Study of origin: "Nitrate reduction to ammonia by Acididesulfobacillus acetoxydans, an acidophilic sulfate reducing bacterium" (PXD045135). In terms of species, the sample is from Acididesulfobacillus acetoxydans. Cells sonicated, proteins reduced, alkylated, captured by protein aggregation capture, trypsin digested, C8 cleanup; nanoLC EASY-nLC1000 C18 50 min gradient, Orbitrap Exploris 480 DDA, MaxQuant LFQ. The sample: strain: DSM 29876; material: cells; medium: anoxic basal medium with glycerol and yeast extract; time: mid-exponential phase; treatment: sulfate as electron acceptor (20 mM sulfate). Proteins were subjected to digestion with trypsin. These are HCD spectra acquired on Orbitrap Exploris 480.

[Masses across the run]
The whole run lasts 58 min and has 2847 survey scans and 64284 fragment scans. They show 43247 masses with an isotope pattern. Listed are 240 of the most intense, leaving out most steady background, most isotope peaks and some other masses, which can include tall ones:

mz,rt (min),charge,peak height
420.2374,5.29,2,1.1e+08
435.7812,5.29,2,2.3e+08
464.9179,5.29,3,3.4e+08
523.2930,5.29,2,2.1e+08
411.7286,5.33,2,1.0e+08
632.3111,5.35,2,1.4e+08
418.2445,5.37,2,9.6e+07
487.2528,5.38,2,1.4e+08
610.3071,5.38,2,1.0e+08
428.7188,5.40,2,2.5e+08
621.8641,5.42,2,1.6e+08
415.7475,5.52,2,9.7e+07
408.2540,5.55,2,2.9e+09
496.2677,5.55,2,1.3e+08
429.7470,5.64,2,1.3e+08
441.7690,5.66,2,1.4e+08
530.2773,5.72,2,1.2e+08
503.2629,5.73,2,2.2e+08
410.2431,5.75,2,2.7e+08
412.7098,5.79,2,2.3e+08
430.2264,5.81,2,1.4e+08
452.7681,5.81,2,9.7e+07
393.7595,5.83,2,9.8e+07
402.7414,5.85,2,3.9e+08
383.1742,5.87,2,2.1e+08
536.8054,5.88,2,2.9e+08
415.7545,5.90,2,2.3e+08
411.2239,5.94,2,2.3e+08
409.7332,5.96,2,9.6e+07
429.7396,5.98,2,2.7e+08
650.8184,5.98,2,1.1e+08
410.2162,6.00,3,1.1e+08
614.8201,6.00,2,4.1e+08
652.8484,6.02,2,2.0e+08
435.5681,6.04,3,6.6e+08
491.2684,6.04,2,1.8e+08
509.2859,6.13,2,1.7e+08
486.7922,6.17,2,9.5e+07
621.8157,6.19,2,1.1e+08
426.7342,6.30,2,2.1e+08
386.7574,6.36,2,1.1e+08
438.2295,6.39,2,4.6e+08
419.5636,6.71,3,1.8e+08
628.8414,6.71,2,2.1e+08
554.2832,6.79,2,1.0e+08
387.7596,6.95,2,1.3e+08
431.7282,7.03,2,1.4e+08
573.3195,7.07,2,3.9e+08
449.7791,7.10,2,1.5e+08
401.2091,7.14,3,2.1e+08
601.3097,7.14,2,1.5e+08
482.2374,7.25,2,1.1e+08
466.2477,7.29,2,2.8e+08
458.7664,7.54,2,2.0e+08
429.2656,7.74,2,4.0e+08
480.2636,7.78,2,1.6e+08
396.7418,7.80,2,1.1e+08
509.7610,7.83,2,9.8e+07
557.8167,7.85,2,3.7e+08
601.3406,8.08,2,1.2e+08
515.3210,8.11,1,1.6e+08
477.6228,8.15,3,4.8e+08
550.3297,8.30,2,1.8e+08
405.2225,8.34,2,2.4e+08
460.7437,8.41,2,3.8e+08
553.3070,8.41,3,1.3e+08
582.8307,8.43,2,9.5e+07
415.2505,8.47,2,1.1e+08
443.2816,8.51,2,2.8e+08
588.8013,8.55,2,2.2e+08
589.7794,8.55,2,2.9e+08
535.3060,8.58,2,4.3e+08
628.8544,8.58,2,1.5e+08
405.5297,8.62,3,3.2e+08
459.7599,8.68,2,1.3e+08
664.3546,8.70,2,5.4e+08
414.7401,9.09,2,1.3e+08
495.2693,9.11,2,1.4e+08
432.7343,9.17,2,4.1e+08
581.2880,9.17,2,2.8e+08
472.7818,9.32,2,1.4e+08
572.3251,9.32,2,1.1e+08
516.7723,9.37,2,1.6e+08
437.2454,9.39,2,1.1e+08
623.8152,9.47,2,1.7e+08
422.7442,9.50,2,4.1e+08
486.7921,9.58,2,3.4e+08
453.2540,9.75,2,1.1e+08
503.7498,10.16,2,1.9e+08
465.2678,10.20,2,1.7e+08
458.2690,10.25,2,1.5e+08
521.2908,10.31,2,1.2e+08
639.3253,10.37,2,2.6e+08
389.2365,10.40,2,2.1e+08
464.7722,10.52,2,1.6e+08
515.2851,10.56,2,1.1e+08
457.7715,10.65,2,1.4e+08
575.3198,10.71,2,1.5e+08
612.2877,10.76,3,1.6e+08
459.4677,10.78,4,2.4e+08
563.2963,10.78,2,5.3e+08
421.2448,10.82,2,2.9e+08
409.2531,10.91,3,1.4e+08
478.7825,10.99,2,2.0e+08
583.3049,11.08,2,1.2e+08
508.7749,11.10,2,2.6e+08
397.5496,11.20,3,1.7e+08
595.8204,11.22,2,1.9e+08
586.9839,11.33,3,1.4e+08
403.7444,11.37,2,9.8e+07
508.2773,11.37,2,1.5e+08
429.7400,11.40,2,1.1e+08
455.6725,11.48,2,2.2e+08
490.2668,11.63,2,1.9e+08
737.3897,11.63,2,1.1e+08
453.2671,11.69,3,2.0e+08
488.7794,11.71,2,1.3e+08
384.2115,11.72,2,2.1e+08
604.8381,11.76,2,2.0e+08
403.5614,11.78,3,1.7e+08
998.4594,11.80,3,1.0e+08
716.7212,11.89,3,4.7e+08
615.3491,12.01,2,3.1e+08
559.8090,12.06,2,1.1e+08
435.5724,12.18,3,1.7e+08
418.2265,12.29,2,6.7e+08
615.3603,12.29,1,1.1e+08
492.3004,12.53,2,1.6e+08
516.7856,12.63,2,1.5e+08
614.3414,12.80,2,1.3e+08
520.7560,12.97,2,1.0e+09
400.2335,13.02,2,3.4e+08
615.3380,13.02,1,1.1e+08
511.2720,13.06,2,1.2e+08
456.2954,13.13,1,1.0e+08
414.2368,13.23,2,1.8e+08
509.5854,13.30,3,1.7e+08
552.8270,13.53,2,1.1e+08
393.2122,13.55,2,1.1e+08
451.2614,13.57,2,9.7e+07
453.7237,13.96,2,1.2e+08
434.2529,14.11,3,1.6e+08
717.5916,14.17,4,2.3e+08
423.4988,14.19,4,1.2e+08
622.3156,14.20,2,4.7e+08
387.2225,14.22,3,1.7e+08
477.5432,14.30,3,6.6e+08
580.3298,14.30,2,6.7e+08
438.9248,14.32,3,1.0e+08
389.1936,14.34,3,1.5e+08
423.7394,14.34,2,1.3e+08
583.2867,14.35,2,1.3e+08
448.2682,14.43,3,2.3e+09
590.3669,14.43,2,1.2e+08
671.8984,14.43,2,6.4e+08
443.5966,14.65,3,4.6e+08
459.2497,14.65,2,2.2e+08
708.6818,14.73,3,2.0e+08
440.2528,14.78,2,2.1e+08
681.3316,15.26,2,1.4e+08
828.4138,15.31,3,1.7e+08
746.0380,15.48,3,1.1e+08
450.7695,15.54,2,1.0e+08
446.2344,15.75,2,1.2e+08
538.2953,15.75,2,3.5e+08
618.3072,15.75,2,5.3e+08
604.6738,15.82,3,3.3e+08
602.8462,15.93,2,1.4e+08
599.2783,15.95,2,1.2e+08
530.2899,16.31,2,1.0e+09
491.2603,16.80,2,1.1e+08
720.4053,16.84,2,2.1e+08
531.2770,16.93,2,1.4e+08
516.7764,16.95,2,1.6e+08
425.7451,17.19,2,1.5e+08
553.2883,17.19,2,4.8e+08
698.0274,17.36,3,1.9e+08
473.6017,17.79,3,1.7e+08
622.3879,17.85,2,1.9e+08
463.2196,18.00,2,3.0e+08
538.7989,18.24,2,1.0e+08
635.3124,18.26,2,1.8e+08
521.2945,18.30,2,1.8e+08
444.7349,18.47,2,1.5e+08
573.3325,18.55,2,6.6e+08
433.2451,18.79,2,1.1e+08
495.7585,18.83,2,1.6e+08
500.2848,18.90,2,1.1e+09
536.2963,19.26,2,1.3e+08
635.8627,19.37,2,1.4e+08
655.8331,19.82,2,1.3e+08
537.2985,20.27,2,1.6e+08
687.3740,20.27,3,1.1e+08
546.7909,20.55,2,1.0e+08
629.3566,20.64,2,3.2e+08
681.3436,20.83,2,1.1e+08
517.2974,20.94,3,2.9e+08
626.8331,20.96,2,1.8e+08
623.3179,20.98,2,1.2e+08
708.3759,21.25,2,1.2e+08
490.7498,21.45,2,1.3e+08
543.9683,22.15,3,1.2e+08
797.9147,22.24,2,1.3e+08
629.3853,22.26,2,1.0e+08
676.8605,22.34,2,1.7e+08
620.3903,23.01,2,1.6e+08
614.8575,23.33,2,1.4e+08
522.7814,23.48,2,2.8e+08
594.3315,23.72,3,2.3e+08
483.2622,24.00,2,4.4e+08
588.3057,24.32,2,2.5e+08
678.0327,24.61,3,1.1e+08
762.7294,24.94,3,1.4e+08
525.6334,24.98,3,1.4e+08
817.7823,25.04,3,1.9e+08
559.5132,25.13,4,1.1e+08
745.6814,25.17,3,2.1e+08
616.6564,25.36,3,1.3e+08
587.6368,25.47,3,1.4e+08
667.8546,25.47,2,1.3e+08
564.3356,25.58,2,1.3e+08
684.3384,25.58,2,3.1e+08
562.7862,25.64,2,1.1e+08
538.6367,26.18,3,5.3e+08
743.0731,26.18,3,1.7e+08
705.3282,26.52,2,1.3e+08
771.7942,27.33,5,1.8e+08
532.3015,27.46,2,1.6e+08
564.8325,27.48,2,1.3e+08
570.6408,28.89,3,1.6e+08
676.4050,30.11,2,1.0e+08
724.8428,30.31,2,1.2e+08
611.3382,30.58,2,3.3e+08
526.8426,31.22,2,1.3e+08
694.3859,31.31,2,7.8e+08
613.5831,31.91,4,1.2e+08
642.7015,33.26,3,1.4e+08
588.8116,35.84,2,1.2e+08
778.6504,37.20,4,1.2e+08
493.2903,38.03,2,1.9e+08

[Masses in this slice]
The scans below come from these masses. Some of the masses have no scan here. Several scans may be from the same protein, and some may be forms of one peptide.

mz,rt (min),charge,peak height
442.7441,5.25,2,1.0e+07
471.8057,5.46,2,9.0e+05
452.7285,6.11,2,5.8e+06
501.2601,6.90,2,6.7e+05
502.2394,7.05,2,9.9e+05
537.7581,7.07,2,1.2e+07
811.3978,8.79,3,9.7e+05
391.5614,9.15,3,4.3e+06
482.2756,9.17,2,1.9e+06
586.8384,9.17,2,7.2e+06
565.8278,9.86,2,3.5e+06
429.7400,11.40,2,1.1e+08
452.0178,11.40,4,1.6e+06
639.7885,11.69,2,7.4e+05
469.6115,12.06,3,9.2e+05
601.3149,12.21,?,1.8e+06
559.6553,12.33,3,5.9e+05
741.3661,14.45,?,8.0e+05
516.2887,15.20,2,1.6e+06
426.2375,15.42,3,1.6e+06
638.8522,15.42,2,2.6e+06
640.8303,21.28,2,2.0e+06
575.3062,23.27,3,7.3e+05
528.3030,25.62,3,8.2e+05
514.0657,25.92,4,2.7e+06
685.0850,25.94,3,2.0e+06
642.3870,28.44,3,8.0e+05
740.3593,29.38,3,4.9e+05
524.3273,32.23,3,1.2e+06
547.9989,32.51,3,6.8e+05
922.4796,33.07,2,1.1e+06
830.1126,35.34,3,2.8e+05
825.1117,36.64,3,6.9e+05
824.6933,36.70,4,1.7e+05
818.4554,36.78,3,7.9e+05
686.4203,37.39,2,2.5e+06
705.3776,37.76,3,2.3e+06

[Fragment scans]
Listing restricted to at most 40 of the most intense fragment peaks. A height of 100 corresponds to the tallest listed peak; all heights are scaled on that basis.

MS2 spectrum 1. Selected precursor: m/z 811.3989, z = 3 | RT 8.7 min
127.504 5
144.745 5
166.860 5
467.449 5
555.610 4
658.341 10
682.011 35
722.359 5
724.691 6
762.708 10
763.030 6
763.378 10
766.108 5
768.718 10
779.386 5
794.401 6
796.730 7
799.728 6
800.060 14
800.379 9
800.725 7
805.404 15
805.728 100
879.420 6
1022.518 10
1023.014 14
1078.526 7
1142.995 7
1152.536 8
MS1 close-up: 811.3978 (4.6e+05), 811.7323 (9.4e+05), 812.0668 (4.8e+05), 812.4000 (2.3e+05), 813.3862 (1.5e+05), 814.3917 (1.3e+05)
Fragment matches: 879.420 y_15^2 | 722.359 b_13^2 | 779.386 b_14^2 +N | 1022.518 b_18^2 | 658.341 b_6-NH3 | 805.404 precursor-H2O^3 | 805.728 precursor-NH3^3 | 1023.014 b_18^2 isotope
Peptide: ISGFNRPGERAEENRKSDQNQ
Match probability: 60%
Alternatives: other [40%]
Protein: RsbT co-antagonist protein RsbRD, N-terminal domain (DEACI_0671, A0A8S0WED7), if the peptide is right

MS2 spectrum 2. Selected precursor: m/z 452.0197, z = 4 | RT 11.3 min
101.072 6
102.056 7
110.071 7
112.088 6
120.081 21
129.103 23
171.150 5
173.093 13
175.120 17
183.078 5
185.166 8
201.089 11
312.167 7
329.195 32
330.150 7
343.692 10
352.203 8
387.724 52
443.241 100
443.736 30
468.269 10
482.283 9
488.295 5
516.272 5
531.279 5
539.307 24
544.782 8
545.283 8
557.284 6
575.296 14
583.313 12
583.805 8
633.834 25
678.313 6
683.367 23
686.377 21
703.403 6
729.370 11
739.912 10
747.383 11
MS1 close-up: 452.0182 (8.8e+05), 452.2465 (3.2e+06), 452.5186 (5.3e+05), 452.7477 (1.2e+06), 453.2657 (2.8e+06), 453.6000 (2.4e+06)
Fragment matches: 175.120 y_1 +R | 482.283 y_8^2 | 583.313 y_10^2 +SD | 633.834 y_11^2 +T | 683.367 y_12^2 +V | 739.912 y_13^2 +I | 531.279 y_9-NH3^2 | 110.071 immonium H | 112.088 immonium R-NH3
Peptide: KVVIVTSDHTRPLPSR
Match probability: 90%
Protein: Transcriptional regulator (DEACI_1937, A0A8S0WNG9)

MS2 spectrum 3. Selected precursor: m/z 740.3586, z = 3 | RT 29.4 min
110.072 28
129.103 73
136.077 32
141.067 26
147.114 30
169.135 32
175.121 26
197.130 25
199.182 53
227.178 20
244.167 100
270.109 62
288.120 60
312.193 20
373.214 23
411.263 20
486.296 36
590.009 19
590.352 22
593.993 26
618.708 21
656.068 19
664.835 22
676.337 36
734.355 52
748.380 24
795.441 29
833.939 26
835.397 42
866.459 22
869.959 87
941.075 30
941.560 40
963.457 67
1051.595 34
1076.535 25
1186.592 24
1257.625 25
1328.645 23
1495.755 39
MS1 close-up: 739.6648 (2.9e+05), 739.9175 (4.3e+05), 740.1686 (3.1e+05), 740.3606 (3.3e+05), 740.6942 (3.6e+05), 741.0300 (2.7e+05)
Fragment matches: no assignments
Peptide: unknown

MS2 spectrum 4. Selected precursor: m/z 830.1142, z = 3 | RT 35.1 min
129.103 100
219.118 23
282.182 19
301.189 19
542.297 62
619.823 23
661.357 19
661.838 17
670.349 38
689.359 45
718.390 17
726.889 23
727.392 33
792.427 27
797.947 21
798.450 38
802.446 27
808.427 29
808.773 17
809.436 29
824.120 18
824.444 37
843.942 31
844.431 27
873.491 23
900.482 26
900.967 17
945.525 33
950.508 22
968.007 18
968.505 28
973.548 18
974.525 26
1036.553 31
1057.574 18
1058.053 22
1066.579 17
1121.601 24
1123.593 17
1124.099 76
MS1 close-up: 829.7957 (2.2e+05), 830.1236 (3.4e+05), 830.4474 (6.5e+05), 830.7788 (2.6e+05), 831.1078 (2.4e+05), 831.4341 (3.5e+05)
Fragment matches: 301.189 y_3 +PGK | 542.297 y_6 +PSG | 689.359 y_7 +F | 802.446 y_8 +L | 873.491 y_9 +A | 1036.553 y_10 +Y | 950.508 y_17^2 | 1057.574 y_19^2 +DV | 1121.601 y_20^2 +K | 619.823 b_10^2 | 670.349 b_11^2 +T | 726.889 b_12^2 +I | 808.427 b_13^2 +Y | 843.942 b_14^2 +A | 900.482 b_15^2 +L | 129.103 y_1-H2O | 661.838 b_11-NH3^2 | 718.390 b_12-NH3^2 | 219.118 a_2 | 808.773 precursor-CH4SO^3 | 824.120 precursor-H2O^3 | 824.444 precursor-NH3^3 | 727.392 b_12^2 isotope
Peptide: M(ox)VKDVHRDLQTIYALFPSGPGK
Match probability: 99%
Protein: DsrC-like domain (DEACI_0677, A0A8S0W1W2)

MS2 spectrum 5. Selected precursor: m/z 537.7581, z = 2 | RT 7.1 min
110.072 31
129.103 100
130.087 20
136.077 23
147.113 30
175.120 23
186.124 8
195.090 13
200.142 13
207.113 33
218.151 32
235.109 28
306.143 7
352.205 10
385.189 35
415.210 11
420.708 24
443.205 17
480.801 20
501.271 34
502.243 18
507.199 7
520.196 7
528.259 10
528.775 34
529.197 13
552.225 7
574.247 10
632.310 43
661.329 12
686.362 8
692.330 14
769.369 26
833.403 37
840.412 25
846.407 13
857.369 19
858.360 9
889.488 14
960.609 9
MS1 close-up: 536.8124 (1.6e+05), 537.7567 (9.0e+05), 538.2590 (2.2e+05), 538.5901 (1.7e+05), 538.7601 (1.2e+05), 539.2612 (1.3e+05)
Fragment matches: 147.113 y_1 +K | 218.151 y_2 +A | 501.271 y_5 +GPE | 632.310 y_6 +M | 769.369 y_7 +H | 385.189 y_7^2 | 840.412 y_8 +A | 420.708 y_8^2 | 502.243 y_9^2 +Y | 235.109 b_2 +AY | 306.143 b_3 +A | 443.205 b_4 +H | 574.247 b_5 +M | 857.369 b_8 +GPE | 129.103 y_1-H2O | 130.087 y_1-NH3 | 200.142 y_2-H2O | 207.113 a_2 | 415.210 a_4 | 110.072 immonium H | 136.077 immonium Y
Peptide: AYAHMGPEAK
Match probability: 99%
Protein: Transcriptional regulator (DEACI_1937, A0A8S0WNG9)

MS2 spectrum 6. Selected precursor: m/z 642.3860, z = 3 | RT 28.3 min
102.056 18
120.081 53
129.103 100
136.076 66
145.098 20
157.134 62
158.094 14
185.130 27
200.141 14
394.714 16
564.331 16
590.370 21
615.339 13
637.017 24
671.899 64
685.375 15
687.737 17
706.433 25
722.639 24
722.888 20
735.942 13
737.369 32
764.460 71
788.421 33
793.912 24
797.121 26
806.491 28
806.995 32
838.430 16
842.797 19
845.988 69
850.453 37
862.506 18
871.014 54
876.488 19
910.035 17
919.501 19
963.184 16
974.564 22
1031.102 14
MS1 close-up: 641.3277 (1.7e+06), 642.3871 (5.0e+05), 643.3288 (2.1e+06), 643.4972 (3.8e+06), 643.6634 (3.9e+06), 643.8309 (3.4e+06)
Fragment matches: 706.433 y_13^2 | 806.491 y_15^2 +SI | 871.014 y_16^2 +E | 185.130 b_2 +AI | 129.103 y_1-H2O | 862.506 y_16-NH3^2 | 157.134 a_2 | 102.056 immonium E | 806.995 y_15^2 isotope
Peptide: AIESIGAILDKKSPELLK
Match probability: 60%
Alternatives: other [40%]
Protein: RsbT co-antagonist protein RsbRD, N-terminal domain (DEACI_0671, A0A8S0WED7), if the peptide is right

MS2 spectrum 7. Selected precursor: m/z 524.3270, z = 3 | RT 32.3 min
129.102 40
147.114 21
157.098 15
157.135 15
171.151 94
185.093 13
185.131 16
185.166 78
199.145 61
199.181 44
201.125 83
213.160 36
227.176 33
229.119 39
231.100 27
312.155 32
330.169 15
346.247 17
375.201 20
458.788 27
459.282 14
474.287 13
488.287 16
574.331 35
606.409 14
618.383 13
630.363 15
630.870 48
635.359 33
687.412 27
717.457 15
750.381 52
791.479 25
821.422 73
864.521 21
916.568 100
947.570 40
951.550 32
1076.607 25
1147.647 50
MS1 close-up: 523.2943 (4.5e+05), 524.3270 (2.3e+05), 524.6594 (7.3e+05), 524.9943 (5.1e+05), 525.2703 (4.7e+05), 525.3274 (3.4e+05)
Fragment matches: 147.114 y_1 +K | 346.247 y_3 +KA | 916.568 y_8 | 458.788 y_8^2 | 630.363 y_11^2 +TEI | 213.160 b_2 +IV | 129.102 y_1-H2O | 201.125 y_2-NH3 | 185.166 a_2 | 312.155 VTE-H2O internal | 330.169 VTE internal
Peptide: IVVTEIPFLVNKAK
Match probability: 90%
Protein: DNA gyrase subunit A (gyrA, A0A8S0Y1R4)

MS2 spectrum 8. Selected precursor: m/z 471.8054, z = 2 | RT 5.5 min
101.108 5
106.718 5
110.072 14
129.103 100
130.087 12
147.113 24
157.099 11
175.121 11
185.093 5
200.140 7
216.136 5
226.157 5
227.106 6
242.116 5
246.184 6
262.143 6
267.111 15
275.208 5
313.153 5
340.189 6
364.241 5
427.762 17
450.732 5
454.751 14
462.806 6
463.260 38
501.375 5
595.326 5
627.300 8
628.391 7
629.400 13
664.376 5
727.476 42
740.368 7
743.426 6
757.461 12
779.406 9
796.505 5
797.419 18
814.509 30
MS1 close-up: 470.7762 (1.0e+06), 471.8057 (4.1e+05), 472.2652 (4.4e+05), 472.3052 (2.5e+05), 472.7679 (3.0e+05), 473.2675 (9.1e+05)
Fragment matches: 147.113 y_1 +K | 275.208 y_2 +K | 501.375 y_4 +LL | 727.476 y_6 +PE | 364.241 y_6^2 | 814.509 y_7 +S | 216.136 b_2 +KS | 796.505 b_7 | 129.103 y_1-H2O | 130.087 y_1-NH3 | 101.108 a_1 | 462.806 precursor-H2O^2 | 340.189 PEL internal
Peptide: KSPELLKK
Match probability: 98%
Protein: RsbT co-antagonist protein RsbRD, N-terminal domain (DEACI_0671, A0A8S0WED7)

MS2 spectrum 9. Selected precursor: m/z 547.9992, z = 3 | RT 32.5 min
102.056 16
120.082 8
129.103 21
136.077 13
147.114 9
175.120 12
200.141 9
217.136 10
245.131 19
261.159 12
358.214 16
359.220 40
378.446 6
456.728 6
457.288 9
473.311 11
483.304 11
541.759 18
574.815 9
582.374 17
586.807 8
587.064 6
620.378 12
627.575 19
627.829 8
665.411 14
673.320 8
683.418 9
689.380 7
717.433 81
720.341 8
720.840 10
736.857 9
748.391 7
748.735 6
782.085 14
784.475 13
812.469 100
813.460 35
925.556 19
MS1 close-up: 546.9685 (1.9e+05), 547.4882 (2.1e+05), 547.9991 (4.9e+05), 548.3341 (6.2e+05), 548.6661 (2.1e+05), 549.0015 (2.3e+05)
Fragment matches: 147.114 y_1 +K | 261.159 y_2 +N | 473.311 y_4 +LV | 620.378 y_5 +F | 717.433 y_6 +P | 359.220 y_6^2 | 136.077 b_2^2 +NR | 483.304 b_4 +IV | 582.374 b_5 +V | 683.418 b_6 +T | 812.469 b_7 +E | 925.556 b_8 +I | 129.103 y_1-H2O | 665.411 b_6-H2O | 784.475 a_7 | 217.136 PF-CO internal | 245.131 PF internal | 358.214 IPF internal | 102.056 immonium E | 120.082 immonium F
Peptide: NRIVVTEIPFLVNK
Match probability: 99%
Protein: DNA gyrase subunit A (gyrA, A0A8S0Y1R4)

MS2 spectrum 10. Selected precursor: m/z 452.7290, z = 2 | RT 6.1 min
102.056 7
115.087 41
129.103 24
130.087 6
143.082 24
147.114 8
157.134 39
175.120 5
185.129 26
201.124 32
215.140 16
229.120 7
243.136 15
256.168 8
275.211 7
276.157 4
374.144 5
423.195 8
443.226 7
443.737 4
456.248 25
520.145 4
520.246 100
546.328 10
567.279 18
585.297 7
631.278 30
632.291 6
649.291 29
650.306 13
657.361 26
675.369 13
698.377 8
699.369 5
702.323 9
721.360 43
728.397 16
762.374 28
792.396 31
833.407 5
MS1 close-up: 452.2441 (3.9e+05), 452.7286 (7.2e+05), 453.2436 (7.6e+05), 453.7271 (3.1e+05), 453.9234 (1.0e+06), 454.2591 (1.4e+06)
Fragment matches: 147.114 y_1 +K | 276.157 y_2 +E | 423.195 y_3 +M(ox) | 520.246 y_4 +P | 649.291 y_5 +E | 762.374 y_6 +I | 833.407 y_7 +A | 143.082 b_2 +AA | 256.168 b_3 +I | 129.103 y_1-H2O | 130.087 y_1-NH3 | 456.248 y_4-CH4SO | 631.278 y_5-H2O | 698.377 y_6-CH4SO | 115.087 a_2 | 157.134 AI-CO internal | 185.129 AI internal | 215.140 IE-CO internal | 243.136 IE internal | 102.056 immonium E
Peptide: AAIEPM(ox)EK
Match probability: 99%
Protein: DNA gyrase subunit A (gyrA, A0A8S0Y1R4)

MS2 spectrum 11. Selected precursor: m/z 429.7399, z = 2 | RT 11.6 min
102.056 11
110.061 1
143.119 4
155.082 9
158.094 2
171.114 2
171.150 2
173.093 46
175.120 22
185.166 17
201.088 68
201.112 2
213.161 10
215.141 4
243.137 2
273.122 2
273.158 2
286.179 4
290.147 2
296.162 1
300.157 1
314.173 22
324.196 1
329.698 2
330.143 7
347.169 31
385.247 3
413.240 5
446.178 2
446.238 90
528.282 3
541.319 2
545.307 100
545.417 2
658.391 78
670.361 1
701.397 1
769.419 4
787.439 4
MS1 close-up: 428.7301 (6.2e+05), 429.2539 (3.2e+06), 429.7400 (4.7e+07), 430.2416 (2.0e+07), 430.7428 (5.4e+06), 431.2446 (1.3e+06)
Fragment matches: 175.120 y_1 +R | 290.147 y_2 +D | 347.169 y_3 +G | 446.238 y_4 +V | 545.307 y_5 +V | 273.158 y_5^2 | 658.391 y_6 +I | 329.698 y_6^2 | 787.439 y_7 +E | 201.088 b_2 +AE | 314.173 b_3 +I | 413.240 b_4 +V | 158.094 y_1-NH3 | 273.122 y_2-NH3 | 330.143 y_3-NH3 | 528.282 y_5-NH3 | 769.419 y_7-H2O | 296.162 b_3-H2O | 173.093 a_2 | 286.179 a_3 | 385.247 a_4 | 185.166 IV-CO internal | 213.161 IV internal | 215.141 EI-CO internal | 243.137 EI internal | 102.056 immonium E
Peptide: AEIVVGDR
Match probability: 99%
Protein: DsrC-like domain (DEACI_0677, A0A8S0W1W2)

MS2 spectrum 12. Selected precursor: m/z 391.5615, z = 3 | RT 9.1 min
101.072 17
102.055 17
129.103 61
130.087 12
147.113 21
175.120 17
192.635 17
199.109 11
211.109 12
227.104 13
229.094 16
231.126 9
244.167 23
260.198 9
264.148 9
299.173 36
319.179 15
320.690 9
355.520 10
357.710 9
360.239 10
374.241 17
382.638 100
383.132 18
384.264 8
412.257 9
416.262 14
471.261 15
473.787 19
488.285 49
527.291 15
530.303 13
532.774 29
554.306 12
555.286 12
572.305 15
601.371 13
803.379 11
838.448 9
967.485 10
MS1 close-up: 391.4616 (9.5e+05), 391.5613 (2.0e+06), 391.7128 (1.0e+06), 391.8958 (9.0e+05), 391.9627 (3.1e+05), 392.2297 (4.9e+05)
Fragment matches: 147.113 y_1 +K | 260.198 y_2 +I | 374.241 y_3 +N | 488.285 y_4 +N | 601.371 y_5 +L | 572.305 b_5 | 129.103 y_1-H2O | 130.087 y_1-NH3 | 471.261 y_4-NH3 | 102.055 immonium E
Peptide: LKESNLNNIK
Match probability: 99%
Protein: Ribonuclease J (rnj, A0A8S0W4M4)
Probably co-isolated: LGQISPEEAEKHPK (4+), giving 244.167 y_2 | 299.173 b_3 | 412.257 b_4 | 838.448 y_7 | 967.485 y_8

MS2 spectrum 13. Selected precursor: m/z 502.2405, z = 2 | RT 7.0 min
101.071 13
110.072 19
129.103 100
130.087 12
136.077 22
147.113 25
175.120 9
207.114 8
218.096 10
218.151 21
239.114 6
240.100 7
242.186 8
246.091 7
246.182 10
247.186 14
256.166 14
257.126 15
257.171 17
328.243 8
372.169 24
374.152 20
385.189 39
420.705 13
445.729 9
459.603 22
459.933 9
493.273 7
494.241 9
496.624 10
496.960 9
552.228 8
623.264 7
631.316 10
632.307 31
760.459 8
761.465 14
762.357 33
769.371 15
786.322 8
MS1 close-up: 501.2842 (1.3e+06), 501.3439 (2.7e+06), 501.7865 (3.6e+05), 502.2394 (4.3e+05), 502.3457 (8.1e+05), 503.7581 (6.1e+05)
Compared with scan 5, this peptide measures about 71.04 Da lighter. The two peak together, so the shorter may have broken off the longer in the ion source. The peaks in common include that scan's y_1, y_2, y_6, y_7, y_7^2 and y_8^2. Moved by the same mass: scan 5's b_4 to 372.169 (b_3 here), b_8 to 786.322 (b_7 here).
Fragment matches: 147.113 y_1 +K | 218.151 y_2 +A | 632.307 y_6 | 769.371 y_7 +H | 385.189 y_7^2 | 420.705 y_8^2 +A | 372.169 b_3 +YAH | 786.322 b_7 | 129.103 y_1-H2O | 130.087 y_1-NH3 | 207.114 a_2 | 110.072 immonium H | 136.077 immonium Y
Peptide: YAHMGPEAK
Match probability: 99%
Protein: Transcriptional regulator (DEACI_1937, A0A8S0WNG9)

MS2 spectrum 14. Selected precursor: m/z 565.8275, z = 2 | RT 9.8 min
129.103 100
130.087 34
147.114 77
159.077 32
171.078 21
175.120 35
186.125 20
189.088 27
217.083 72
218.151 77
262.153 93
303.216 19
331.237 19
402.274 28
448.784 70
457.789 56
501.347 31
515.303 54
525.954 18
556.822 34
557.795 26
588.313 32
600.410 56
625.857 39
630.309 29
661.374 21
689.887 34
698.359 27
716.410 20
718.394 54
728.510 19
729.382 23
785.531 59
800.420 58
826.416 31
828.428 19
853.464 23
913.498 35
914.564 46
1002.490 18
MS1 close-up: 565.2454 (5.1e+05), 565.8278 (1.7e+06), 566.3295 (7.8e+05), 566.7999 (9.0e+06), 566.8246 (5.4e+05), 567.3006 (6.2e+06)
Fragment matches: 147.114 y_1 +K | 218.151 y_2 +A | 331.237 y_3 +I | 402.274 y_4 +A | 501.347 y_5 +V | 600.410 y_6 +V | 728.510 y_7 +K | 785.531 y_8 +G | 914.564 y_9 +E | 457.789 y_9^2 | 515.303 y_10^2 +D | 217.083 b_2 +TD | 630.309 b_6 | 729.382 b_7 +V | 800.420 b_8 +A | 913.498 b_9 +I | 129.103 y_1-H2O | 130.087 y_1-NH3 | 448.784 y_9-H2O^2 | 189.088 a_2 | 556.822 precursor-H2O^2 | 186.125 GK internal
Peptide: TDEGKVVAIAK
Match probability: 99%
Protein: DNA gyrase subunit A (gyrA, A0A8S0Y1R4)

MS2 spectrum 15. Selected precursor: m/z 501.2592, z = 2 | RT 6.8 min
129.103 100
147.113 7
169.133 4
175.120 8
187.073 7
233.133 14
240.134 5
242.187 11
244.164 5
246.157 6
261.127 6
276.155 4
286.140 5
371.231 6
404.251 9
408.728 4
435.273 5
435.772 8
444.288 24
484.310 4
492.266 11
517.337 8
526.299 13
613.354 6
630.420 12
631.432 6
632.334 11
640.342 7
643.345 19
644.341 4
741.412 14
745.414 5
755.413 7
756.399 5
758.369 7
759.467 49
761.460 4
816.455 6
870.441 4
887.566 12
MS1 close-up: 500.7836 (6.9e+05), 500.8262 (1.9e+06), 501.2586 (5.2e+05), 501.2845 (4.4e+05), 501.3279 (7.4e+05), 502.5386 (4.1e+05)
Fragment matches: 147.113 y_1 +K | 244.164 y_2 +P | 526.299 y_6 | 640.342 y_7 +N | 261.127 b_2 +M(ox)L | 129.103 y_1-H2O | 233.133 a_2
Peptide: M(ox)LTNPGGAPK
Match probability: 90%
Protein: Transcriptional regulator (DEACI_1937, A0A8S0WNG9)

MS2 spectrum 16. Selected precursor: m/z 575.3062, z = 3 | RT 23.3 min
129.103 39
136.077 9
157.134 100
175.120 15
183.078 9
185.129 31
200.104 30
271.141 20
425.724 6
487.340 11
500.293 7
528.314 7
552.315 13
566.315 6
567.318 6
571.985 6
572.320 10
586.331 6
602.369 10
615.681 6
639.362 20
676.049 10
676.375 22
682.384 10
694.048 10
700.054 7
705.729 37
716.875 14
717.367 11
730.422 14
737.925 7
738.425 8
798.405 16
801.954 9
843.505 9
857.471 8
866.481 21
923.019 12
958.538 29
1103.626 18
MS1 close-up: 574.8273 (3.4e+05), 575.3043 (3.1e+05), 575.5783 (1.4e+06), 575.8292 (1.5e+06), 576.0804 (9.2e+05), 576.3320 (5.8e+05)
Fragment matches: 175.120 y_1 +R | 528.314 y_9^2 | 716.875 y_12^2 +FDD | 798.405 y_13^2 +Y | 136.077 immonium Y
Peptide: KYFDDFNVAPPVRR
Match probability: 90%
Protein: DsrC-like domain (DEACI_0677, A0A8S0W1W2)

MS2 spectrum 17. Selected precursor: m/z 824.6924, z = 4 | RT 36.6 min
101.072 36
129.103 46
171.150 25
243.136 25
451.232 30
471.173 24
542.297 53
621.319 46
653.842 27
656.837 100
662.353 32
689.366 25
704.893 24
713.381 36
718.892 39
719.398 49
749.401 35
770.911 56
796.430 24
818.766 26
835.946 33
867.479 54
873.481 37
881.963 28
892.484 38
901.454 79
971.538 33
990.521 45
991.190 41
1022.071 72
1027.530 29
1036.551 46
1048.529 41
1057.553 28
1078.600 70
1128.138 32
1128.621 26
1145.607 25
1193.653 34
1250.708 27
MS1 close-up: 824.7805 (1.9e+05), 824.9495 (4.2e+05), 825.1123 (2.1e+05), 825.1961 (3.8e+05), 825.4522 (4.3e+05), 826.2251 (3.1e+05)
Fragment matches: 971.538 y_18^2 | 1022.071 y_19^2 +T | 1078.600 y_20^2 +I | 719.398 y_20^3 | 1128.138 y_21^2 +V | 1193.653 y_22^2 +M | 990.521 y_27^3 | 171.150 a_2 | 101.072 immonium Q
Peptide: VVQPEDELMVITNDGLITRQEVAGISKQGR
Match probability: 60%
Alternatives: other [40%]
Protein: DNA gyrase subunit A (gyrA, A0A8S0Y1R4), if the peptide is right

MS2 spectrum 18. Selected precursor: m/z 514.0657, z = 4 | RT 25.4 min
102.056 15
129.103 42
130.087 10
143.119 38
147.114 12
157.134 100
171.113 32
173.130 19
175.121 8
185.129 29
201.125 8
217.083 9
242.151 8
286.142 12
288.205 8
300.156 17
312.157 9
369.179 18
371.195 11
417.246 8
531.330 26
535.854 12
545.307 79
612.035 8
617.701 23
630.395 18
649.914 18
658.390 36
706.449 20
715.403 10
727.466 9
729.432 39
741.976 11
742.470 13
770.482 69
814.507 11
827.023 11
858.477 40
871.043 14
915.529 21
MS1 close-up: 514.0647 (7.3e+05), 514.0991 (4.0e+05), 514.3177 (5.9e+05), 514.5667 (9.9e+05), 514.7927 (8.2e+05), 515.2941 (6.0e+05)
Relative to scan 8, the neutral mass is about 1110.64 Da heavier. The peaks in common include that scan's y_1, y_6 and y_7.
Fragment matches: 147.114 y_1 +K | 727.466 y_6 | 814.507 y_7 +S | 535.854 y_9^2 +KK | 649.914 y_11^2 +LD | 706.449 y_12^2 +I | 741.976 y_13^2 +A | 770.482 y_14^2 +G | 827.023 y_15^2 +I | 185.129 b_2 +AI | 129.103 y_1-H2O | 130.087 y_1-NH3 | 157.134 a_2 | 242.151 IGA internal | 102.056 immonium E
Peptide: AIESIGAILDKKSPELLKK
Match probability: 99%
Protein: RsbT co-antagonist protein RsbRD, N-terminal domain (DEACI_0671, A0A8S0WED7)
Probably co-isolated: GLEALGAEIR (2+), giving 171.113 b_2 | 175.121 y_1 | 288.205 y_2 | 300.156 b_3 | 371.195 b_4 | 417.246 y_3 | 545.307 y_5 | 658.390 y_6 | 729.432 y_7 | 858.477 y_8

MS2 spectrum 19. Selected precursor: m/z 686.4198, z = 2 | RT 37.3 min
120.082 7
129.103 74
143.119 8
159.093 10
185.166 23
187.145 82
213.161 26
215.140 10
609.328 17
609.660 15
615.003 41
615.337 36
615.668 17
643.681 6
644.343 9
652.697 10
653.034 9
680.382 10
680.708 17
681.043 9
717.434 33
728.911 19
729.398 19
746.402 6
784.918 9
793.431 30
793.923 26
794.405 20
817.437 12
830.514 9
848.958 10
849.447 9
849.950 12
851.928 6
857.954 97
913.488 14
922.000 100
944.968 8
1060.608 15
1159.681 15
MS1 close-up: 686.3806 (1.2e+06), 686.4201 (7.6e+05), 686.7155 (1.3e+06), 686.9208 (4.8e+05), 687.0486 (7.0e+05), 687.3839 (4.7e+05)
Fragment matches: 717.434 y_6 | 830.514 y_7 +I | 1060.608 y_9 +TE | 1159.681 y_10 +V | 213.161 b_2 +IV | 129.103 y_1-H2O | 185.166 a_2 | 120.082 immonium F
Peptide: IVVTEIPFLVNK
Match probability: 90%
Protein: DNA gyrase subunit A (gyrA, A0A8S0Y1R4)

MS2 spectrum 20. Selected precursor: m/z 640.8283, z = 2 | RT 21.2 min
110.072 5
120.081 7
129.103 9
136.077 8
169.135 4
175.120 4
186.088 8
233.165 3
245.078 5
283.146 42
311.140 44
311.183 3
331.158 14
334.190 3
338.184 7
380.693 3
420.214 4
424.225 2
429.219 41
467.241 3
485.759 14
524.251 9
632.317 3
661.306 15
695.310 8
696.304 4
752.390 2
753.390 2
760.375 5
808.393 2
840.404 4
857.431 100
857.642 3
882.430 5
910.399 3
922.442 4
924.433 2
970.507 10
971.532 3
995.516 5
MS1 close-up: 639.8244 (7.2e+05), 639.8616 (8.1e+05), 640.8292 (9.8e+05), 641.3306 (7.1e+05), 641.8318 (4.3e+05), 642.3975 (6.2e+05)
Fragment matches: 175.120 y_1 +R | 338.184 y_2 +Y | 524.251 y_4 +GE | 661.306 y_5 +H | 331.158 y_5^2 | 760.375 y_6 +V | 380.693 y_6^2 | 857.431 y_7 +P | 429.219 y_7^2 | 970.507 y_8 +I | 485.759 y_8^2 | 311.140 b_2 +YF | 424.225 b_3 +I | 840.404 y_7-NH3 | 420.214 y_7-H2O^2 | 283.146 a_2 | 632.317 precursor-NH3^2 | 334.190 PVH internal | 110.072 immonium H | 120.081 immonium F | 136.077 immonium Y
Peptide: YFIPVHGEYR
Match probability: 99%
Protein: Ribonuclease J (rnj, A0A8S0W4M4)

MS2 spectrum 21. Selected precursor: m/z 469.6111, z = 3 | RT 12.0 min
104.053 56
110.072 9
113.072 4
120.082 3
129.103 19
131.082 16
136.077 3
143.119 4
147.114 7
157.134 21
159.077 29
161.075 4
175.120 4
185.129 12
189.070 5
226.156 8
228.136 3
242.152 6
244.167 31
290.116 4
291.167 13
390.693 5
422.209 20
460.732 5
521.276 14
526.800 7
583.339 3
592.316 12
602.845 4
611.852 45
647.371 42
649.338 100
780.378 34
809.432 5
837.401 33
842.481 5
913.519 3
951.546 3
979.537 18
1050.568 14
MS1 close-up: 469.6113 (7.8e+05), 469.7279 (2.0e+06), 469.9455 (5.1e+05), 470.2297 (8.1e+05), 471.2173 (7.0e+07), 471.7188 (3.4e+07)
Fragment matches: 147.114 y_1 +K | 244.167 y_2 +P | 526.800 y_9^2 | 583.339 y_10^2 +I | 611.852 y_11^2 +G | 647.371 y_12^2 +A | 185.129 b_2 +LA | 242.152 b_3 +G | 129.103 y_1-H2O | 226.156 y_2-H2O | 602.845 y_11-H2O^2 | 157.134 a_2 | 110.072 immonium H
Peptide: LAGILTTRAEHPK
Match probability: 98%
Protein: Transcriptional regulator (DEACI_1937, A0A8S0WNG9)
Probably co-isolated: TGMGAVMGSK (2+), giving 159.077 b_2 | 290.116 b_3 | 291.167 y_3 | 422.209 y_4 | 521.276 y_5 | 592.316 y_6 | 649.338 y_7 | 780.378 y_8 | 837.401 y_9

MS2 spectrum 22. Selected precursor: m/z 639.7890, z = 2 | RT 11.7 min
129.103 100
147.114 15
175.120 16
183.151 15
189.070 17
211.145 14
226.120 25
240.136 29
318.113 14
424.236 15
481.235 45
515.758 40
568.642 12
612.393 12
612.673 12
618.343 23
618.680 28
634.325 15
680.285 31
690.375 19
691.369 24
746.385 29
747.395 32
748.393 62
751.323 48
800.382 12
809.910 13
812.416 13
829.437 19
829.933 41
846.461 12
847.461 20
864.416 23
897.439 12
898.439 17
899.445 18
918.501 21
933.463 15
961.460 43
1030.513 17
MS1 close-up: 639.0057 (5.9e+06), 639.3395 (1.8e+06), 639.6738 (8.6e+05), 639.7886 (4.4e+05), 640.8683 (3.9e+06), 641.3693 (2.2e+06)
Fragment matches: 175.120 y_1 +R | 680.285 y_6 | 751.323 y_7 +A | 864.416 y_8 +L | 961.460 y_9 +P | 481.235 y_9^2 | 189.070 b_2 +MG | 318.113 b_3 +E
Peptide: MGEPLASSDSER
Match probability: 99%
Protein: Pyrophosphate--fructose 6-phosphate 1-phosphotransferase (pfp, A0A8S0XD31)

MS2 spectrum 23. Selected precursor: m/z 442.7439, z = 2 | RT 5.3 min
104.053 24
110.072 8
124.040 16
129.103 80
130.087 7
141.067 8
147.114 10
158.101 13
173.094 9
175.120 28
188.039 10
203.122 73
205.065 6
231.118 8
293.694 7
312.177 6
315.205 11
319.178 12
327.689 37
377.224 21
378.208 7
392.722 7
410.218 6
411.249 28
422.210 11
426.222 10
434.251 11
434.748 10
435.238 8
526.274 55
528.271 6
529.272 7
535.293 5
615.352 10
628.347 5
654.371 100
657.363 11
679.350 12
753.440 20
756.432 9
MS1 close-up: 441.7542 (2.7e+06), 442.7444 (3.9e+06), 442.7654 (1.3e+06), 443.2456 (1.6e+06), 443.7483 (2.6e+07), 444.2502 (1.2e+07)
Fragment matches: 175.120 y_1 +R | 312.177 y_2 +H | 411.249 y_3 +V | 526.274 y_4 +D | 654.371 y_5 +K | 327.689 y_5^2 | 753.440 y_6 +V | 377.224 y_6^2 | 231.118 b_2 +MV | 319.178 y_5-NH3^2 | 203.122 a_2 | 104.053 immonium M | 110.072 immonium H
Peptide: MVKDVHR
Match probability: 99%
Protein: DsrC-like domain (DEACI_0677, A0A8S0W1W2)

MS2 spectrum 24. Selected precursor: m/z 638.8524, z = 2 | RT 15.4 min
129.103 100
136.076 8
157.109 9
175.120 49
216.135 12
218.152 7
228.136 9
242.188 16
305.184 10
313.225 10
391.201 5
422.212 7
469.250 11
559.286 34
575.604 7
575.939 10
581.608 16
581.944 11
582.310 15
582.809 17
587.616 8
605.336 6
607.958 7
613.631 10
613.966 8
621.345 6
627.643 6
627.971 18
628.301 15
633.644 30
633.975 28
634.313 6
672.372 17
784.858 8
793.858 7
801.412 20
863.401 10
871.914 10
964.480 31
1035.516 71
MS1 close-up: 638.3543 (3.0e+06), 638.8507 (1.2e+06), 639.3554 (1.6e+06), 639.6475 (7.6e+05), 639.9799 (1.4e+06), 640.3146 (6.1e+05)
Fragment matches: 175.120 y_1 +R | 559.286 y_5 | 672.372 y_6 +I | 801.412 y_7 +E | 964.480 y_8 +Y | 1035.516 y_9 +A | 582.310 y_10^2 +K | 242.188 b_2 +LK | 313.225 b_3 +A | 605.336 b_5 +YE | 157.109 y_1-H2O | 136.076 immonium Y | 582.809 y_10^2 isotope
Peptide: LKAYEIPEASR
Match probability: 99%
Protein: DNA gyrase subunit A (gyrA, A0A8S0Y1R4)

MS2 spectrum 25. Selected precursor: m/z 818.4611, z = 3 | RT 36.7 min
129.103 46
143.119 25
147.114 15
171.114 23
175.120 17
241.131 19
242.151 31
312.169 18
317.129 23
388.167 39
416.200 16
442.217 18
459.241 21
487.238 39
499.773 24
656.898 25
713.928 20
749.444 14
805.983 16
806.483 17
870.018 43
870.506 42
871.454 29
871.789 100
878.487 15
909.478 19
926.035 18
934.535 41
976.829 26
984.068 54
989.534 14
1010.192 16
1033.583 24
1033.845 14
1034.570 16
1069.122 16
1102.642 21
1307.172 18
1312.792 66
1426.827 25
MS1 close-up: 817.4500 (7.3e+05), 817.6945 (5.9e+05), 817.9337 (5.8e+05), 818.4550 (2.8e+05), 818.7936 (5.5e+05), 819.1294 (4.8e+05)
Fragment matches: 147.114 y_1 +K | 1102.642 y_10 | 1312.792 y_12 +PI | 656.898 y_12^2 | 1426.827 y_13 +N | 713.928 y_13^2 | 749.444 y_14^2 +A | 805.983 y_15^2 +L | 870.018 y_17^2 +GA | 934.535 y_18^2 +E | 984.068 y_19^2 +V | 1069.122 y_21^2 +AV | 317.129 b_4 | 388.167 b_5 +A | 487.238 b_6 +V | 129.103 y_1-H2O | 926.035 y_18-NH3^2 | 459.241 a_6 | 143.119 AV-CO internal | 171.114 AV internal | 242.151 IQ internal | 806.483 y_15^2 isotope
Peptide: AGGMAVVEGALANPIQSVKLSELAK
Match probability: 90%
Protein: Transcriptional regulator (DEACI_1937, A0A8S0WNG9)

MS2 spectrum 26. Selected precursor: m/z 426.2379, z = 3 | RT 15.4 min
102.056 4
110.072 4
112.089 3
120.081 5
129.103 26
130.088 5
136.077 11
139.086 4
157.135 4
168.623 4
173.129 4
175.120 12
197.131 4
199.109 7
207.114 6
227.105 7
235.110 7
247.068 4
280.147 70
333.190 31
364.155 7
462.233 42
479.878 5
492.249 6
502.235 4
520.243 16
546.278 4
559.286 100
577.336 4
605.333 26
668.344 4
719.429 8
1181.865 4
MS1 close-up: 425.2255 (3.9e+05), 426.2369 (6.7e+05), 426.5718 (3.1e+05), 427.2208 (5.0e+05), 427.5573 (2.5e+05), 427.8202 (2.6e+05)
Same neutral mass as scan 24, in a different charge state and at about the same time. The peaks in common include that scan's b_5, y_1 and y_5.
Fragment matches: 175.120 y_1 +R | 333.190 y_3 +AS | 462.233 y_4 +E | 559.286 y_5 +P | 280.147 y_5^2 | 605.333 b_5 | 577.336 a_5 | 199.109 PE-CO internal | 207.114 AY-CO internal | 227.105 PE internal | 235.110 AY internal | 364.155 AYE internal | 492.249 KAYE internal | 102.056 immonium E | 112.089 immonium R-NH3 | 136.077 immonium Y
Peptide: LKAYEIPEASR
Match probability: 99%
Protein: DNA gyrase subunit A (gyrA, A0A8S0Y1R4)

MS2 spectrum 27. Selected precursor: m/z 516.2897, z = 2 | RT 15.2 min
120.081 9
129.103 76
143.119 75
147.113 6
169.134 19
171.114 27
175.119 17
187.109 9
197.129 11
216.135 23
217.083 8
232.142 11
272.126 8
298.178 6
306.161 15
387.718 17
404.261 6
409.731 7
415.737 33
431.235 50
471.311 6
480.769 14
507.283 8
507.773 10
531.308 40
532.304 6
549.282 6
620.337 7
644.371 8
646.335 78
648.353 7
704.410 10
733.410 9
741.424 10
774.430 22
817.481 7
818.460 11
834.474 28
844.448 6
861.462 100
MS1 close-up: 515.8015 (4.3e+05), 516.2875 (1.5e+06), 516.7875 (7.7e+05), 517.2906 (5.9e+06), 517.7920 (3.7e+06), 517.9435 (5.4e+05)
Fragment matches: 175.119 y_1 +R | 232.142 y_2 +G | 531.308 y_4 +WL | 646.335 y_5 +D | 774.430 y_6 +K | 387.718 y_6^2 | 861.462 y_7 +S | 431.235 y_7^2 | 480.769 y_8^2 +V | 171.114 b_2 +AV | 143.119 a_2 | 507.283 precursor-H2O^2 | 507.773 precursor-NH3^2 | 187.109 VS internal | 216.135 SK internal
Peptide: AVSKDWLGR
Match probability: 99%
Protein: serine-type D-Ala-D-Ala carboxypeptidase (DEACI_0967, A0A8S0X6H8)

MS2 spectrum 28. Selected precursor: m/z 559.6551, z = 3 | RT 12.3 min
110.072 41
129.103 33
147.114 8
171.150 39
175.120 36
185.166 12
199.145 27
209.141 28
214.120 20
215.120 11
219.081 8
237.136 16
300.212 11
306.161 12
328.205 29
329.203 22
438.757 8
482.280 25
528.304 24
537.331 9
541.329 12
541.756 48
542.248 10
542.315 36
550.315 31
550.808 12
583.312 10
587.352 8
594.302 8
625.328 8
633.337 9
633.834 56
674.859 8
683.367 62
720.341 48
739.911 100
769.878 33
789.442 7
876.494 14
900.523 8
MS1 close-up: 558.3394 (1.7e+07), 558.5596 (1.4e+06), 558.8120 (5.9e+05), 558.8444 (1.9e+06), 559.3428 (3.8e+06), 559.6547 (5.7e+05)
Compared with scan 2, this peptide measures about 128.11 Da lighter. Recurring here: scan 2's y_1, y_8^2, y_10^2, y_11^2, y_12^2 and y_13^2.
Fragment matches: 175.120 y_1 +R | 482.280 y_8^2 | 583.312 y_10^2 +SD | 633.834 y_11^2 +T | 683.367 y_12^2 +V | 739.911 y_13^2 +I | 789.442 y_14^2 +V | 199.145 b_2 +VV | 674.859 y_12-NH3^2 | 171.150 a_2 | 110.072 immonium H
Peptide: VVIVTSDHTRPLPSR
Match probability: 99%
Protein: Transcriptional regulator (DEACI_1937, A0A8S0WNG9)

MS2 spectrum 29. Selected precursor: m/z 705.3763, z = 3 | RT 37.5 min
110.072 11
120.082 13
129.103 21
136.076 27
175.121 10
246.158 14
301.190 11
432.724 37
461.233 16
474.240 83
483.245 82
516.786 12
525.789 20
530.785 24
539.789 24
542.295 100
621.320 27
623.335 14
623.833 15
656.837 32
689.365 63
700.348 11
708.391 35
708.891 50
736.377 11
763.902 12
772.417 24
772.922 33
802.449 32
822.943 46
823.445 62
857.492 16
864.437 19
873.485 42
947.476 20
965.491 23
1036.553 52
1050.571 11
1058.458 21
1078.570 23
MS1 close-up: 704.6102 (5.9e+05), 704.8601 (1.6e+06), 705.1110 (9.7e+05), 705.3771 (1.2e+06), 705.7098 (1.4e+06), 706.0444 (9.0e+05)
Against scan 4, this peptide measures about 374.21 Da lighter. Shared peaks include that scan's y_3, y_6, y_7, y_8, y_9 and y_10. Moved by the same mass, divided by the ion's charge: that scan's b_10^2 to 432.724 (b_7^2 here), b_11^2 to 483.245 (b_8^2 here), b_12^2 to 539.789 (b_9^2 here), b_13^2 to 621.320 (b_10^2 here), b_14^2 to 656.837 (b_11^2 here).
Fragment matches: 301.190 y_3 +PGK | 542.295 y_6 +PSG | 689.365 y_7 +F | 802.449 y_8 +L | 873.485 y_9 +A | 1036.553 y_10 +Y | 736.377 b_6 | 864.437 b_7 +Q | 432.724 b_7^2 | 965.491 b_8 +T | 483.245 b_8^2 | 1078.570 b_9 +I | 539.789 b_9^2 | 621.320 b_10^2 +Y | 656.837 b_11^2 +A | 129.103 y_1-H2O | 947.476 b_8-H2O | 474.240 b_8-H2O^2 | 530.785 b_9-H2O^2 | 1050.571 a_9 | 110.072 immonium H | 120.082 immonium F | 136.076 immonium Y
Peptide: DVHRDLQTIYALFPSGPGK
Match probability: 99%
Protein: DsrC-like domain (DEACI_0677, A0A8S0W1W2)

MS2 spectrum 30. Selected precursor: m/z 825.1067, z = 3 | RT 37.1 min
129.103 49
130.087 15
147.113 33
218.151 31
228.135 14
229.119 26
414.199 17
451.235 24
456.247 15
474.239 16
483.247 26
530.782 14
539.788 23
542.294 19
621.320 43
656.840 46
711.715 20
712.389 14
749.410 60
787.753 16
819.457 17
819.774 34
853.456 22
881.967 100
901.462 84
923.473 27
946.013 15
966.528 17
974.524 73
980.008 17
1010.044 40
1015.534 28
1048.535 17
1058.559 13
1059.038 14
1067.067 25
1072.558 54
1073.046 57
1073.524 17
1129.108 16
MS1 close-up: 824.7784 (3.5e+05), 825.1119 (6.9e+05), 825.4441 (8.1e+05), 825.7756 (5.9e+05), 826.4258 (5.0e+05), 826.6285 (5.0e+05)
Fragment matches: no assignments
Peptide: no reliable match

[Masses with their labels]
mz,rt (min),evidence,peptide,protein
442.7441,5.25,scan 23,MVKDVHR,DsrC-like domain (A0A8S0W1W2)
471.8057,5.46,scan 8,KSPELLKK,"RsbT co-antagonist protein RsbRD, N-terminal domain (A0A8S0WED7)"
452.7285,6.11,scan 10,AAIEPM(ox)EK,gyrA
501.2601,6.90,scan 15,M(ox)LTNPGGAPK,Transcriptional regulator (A0A8S0WNG9)
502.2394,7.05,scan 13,YAHMGPEAK,Transcriptional regulator (A0A8S0WNG9)
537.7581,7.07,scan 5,AYAHMGPEAK,Transcriptional regulator (A0A8S0WNG9)
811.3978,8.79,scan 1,ISGFNRPGERAEENRKSDQNQ (uncertain),"RsbT co-antagonist protein RsbRD, N-terminal domain (A0A8S0WED7), if the peptide is right"
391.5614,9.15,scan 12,LKESNLNNIK,rnj
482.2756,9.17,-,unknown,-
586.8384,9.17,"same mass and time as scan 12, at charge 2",LKESNLNNIK,rnj
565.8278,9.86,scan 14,TDEGKVVAIAK,gyrA
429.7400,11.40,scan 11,AEIVVGDR,DsrC-like domain (A0A8S0W1W2)
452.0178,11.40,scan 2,KVVIVTSDHTRPLPSR,Transcriptional regulator (A0A8S0WNG9)
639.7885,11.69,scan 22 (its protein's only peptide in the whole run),MGEPLASSDSER,pfp (rests on one peptide)
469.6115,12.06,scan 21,LAGILTTRAEHPK,Transcriptional regulator (A0A8S0WNG9)
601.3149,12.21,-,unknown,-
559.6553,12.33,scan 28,VVIVTSDHTRPLPSR,Transcriptional regulator (A0A8S0WNG9)
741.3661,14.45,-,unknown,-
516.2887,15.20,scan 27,AVSKDWLGR,serine-type D-Ala-D-Ala carboxypeptidase (A0A8S0X6H8)
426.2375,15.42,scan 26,LKAYEIPEASR,gyrA
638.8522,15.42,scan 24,LKAYEIPEASR,gyrA
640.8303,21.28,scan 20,YFIPVHGEYR,rnj
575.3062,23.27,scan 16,KYFDDFNVAPPVRR,DsrC-like domain (A0A8S0W1W2)
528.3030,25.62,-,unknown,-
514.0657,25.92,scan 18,AIESIGAILDKKSPELLKK,"RsbT co-antagonist protein RsbRD, N-terminal domain (A0A8S0WED7)"
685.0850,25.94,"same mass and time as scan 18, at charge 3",AIESIGAILDKKSPELLKK,"RsbT co-antagonist protein RsbRD, N-terminal domain (A0A8S0WED7)"
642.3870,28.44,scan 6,AIESIGAILDKKSPELLK (uncertain),"RsbT co-antagonist protein RsbRD, N-terminal domain (A0A8S0WED7), if the peptide is right"
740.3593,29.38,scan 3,unknown,-
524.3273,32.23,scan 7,IVVTEIPFLVNKAK,gyrA
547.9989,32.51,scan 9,NRIVVTEIPFLVNK,gyrA
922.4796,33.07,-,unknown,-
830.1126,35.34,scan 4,M(ox)VKDVHRDLQTIYALFPSGPGK,DsrC-like domain (A0A8S0W1W2)
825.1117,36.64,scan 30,unknown,-
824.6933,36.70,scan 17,VVQPEDELMVITNDGLITRQEVAGISKQGR (uncertain),"gyrA, if the peptide is right"
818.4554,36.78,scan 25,AGGMAVVEGALANPIQSVKLSELAK,Transcriptional regulator (A0A8S0WNG9)
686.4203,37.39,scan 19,IVVTEIPFLVNK,gyrA
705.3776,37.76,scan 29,DVHRDLQTIYALFPSGPGK,DsrC-like domain (A0A8S0W1W2)

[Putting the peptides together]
- Scans 2, 5, 13, 15, 21, 25 and 28: 7 peptides of Transcriptional regulator (DEACI_1937, A0A8S0WNG9). These scans cover residues 21-58, 62-77, 328-337 and 399-408 of its 424 residues.
- Scans 4, 11, 16, 23 and 29: 5 peptides of DsrC-like domain (DEACI_0677, A0A8S0W1W2). These scans cover residues 2-9 and 54-89 of its 104 residues.
- Scans 7, 9, 10, 14, 19, 24 and 26: 6 peptides of DNA gyrase subunit A (gyrA, A0A8S0Y1R4). These scans cover residues 248-255, 259-274, 570-580 and 795-805 of its 831 residues. Scan 17 may belong here too.
- Scans 8 and 18: 2 peptides of RsbT co-antagonist protein RsbRD, N-terminal domain (DEACI_0671, A0A8S0WED7). These scans cover residues 2-20 of its 177 residues. Scans 1 and 6 may belong here too.
- Scans 12 and 20: 2 peptides of Ribonuclease J (rnj, A0A8S0W4M4). These scans cover residues 106-115 and 383-392 of its 554 residues.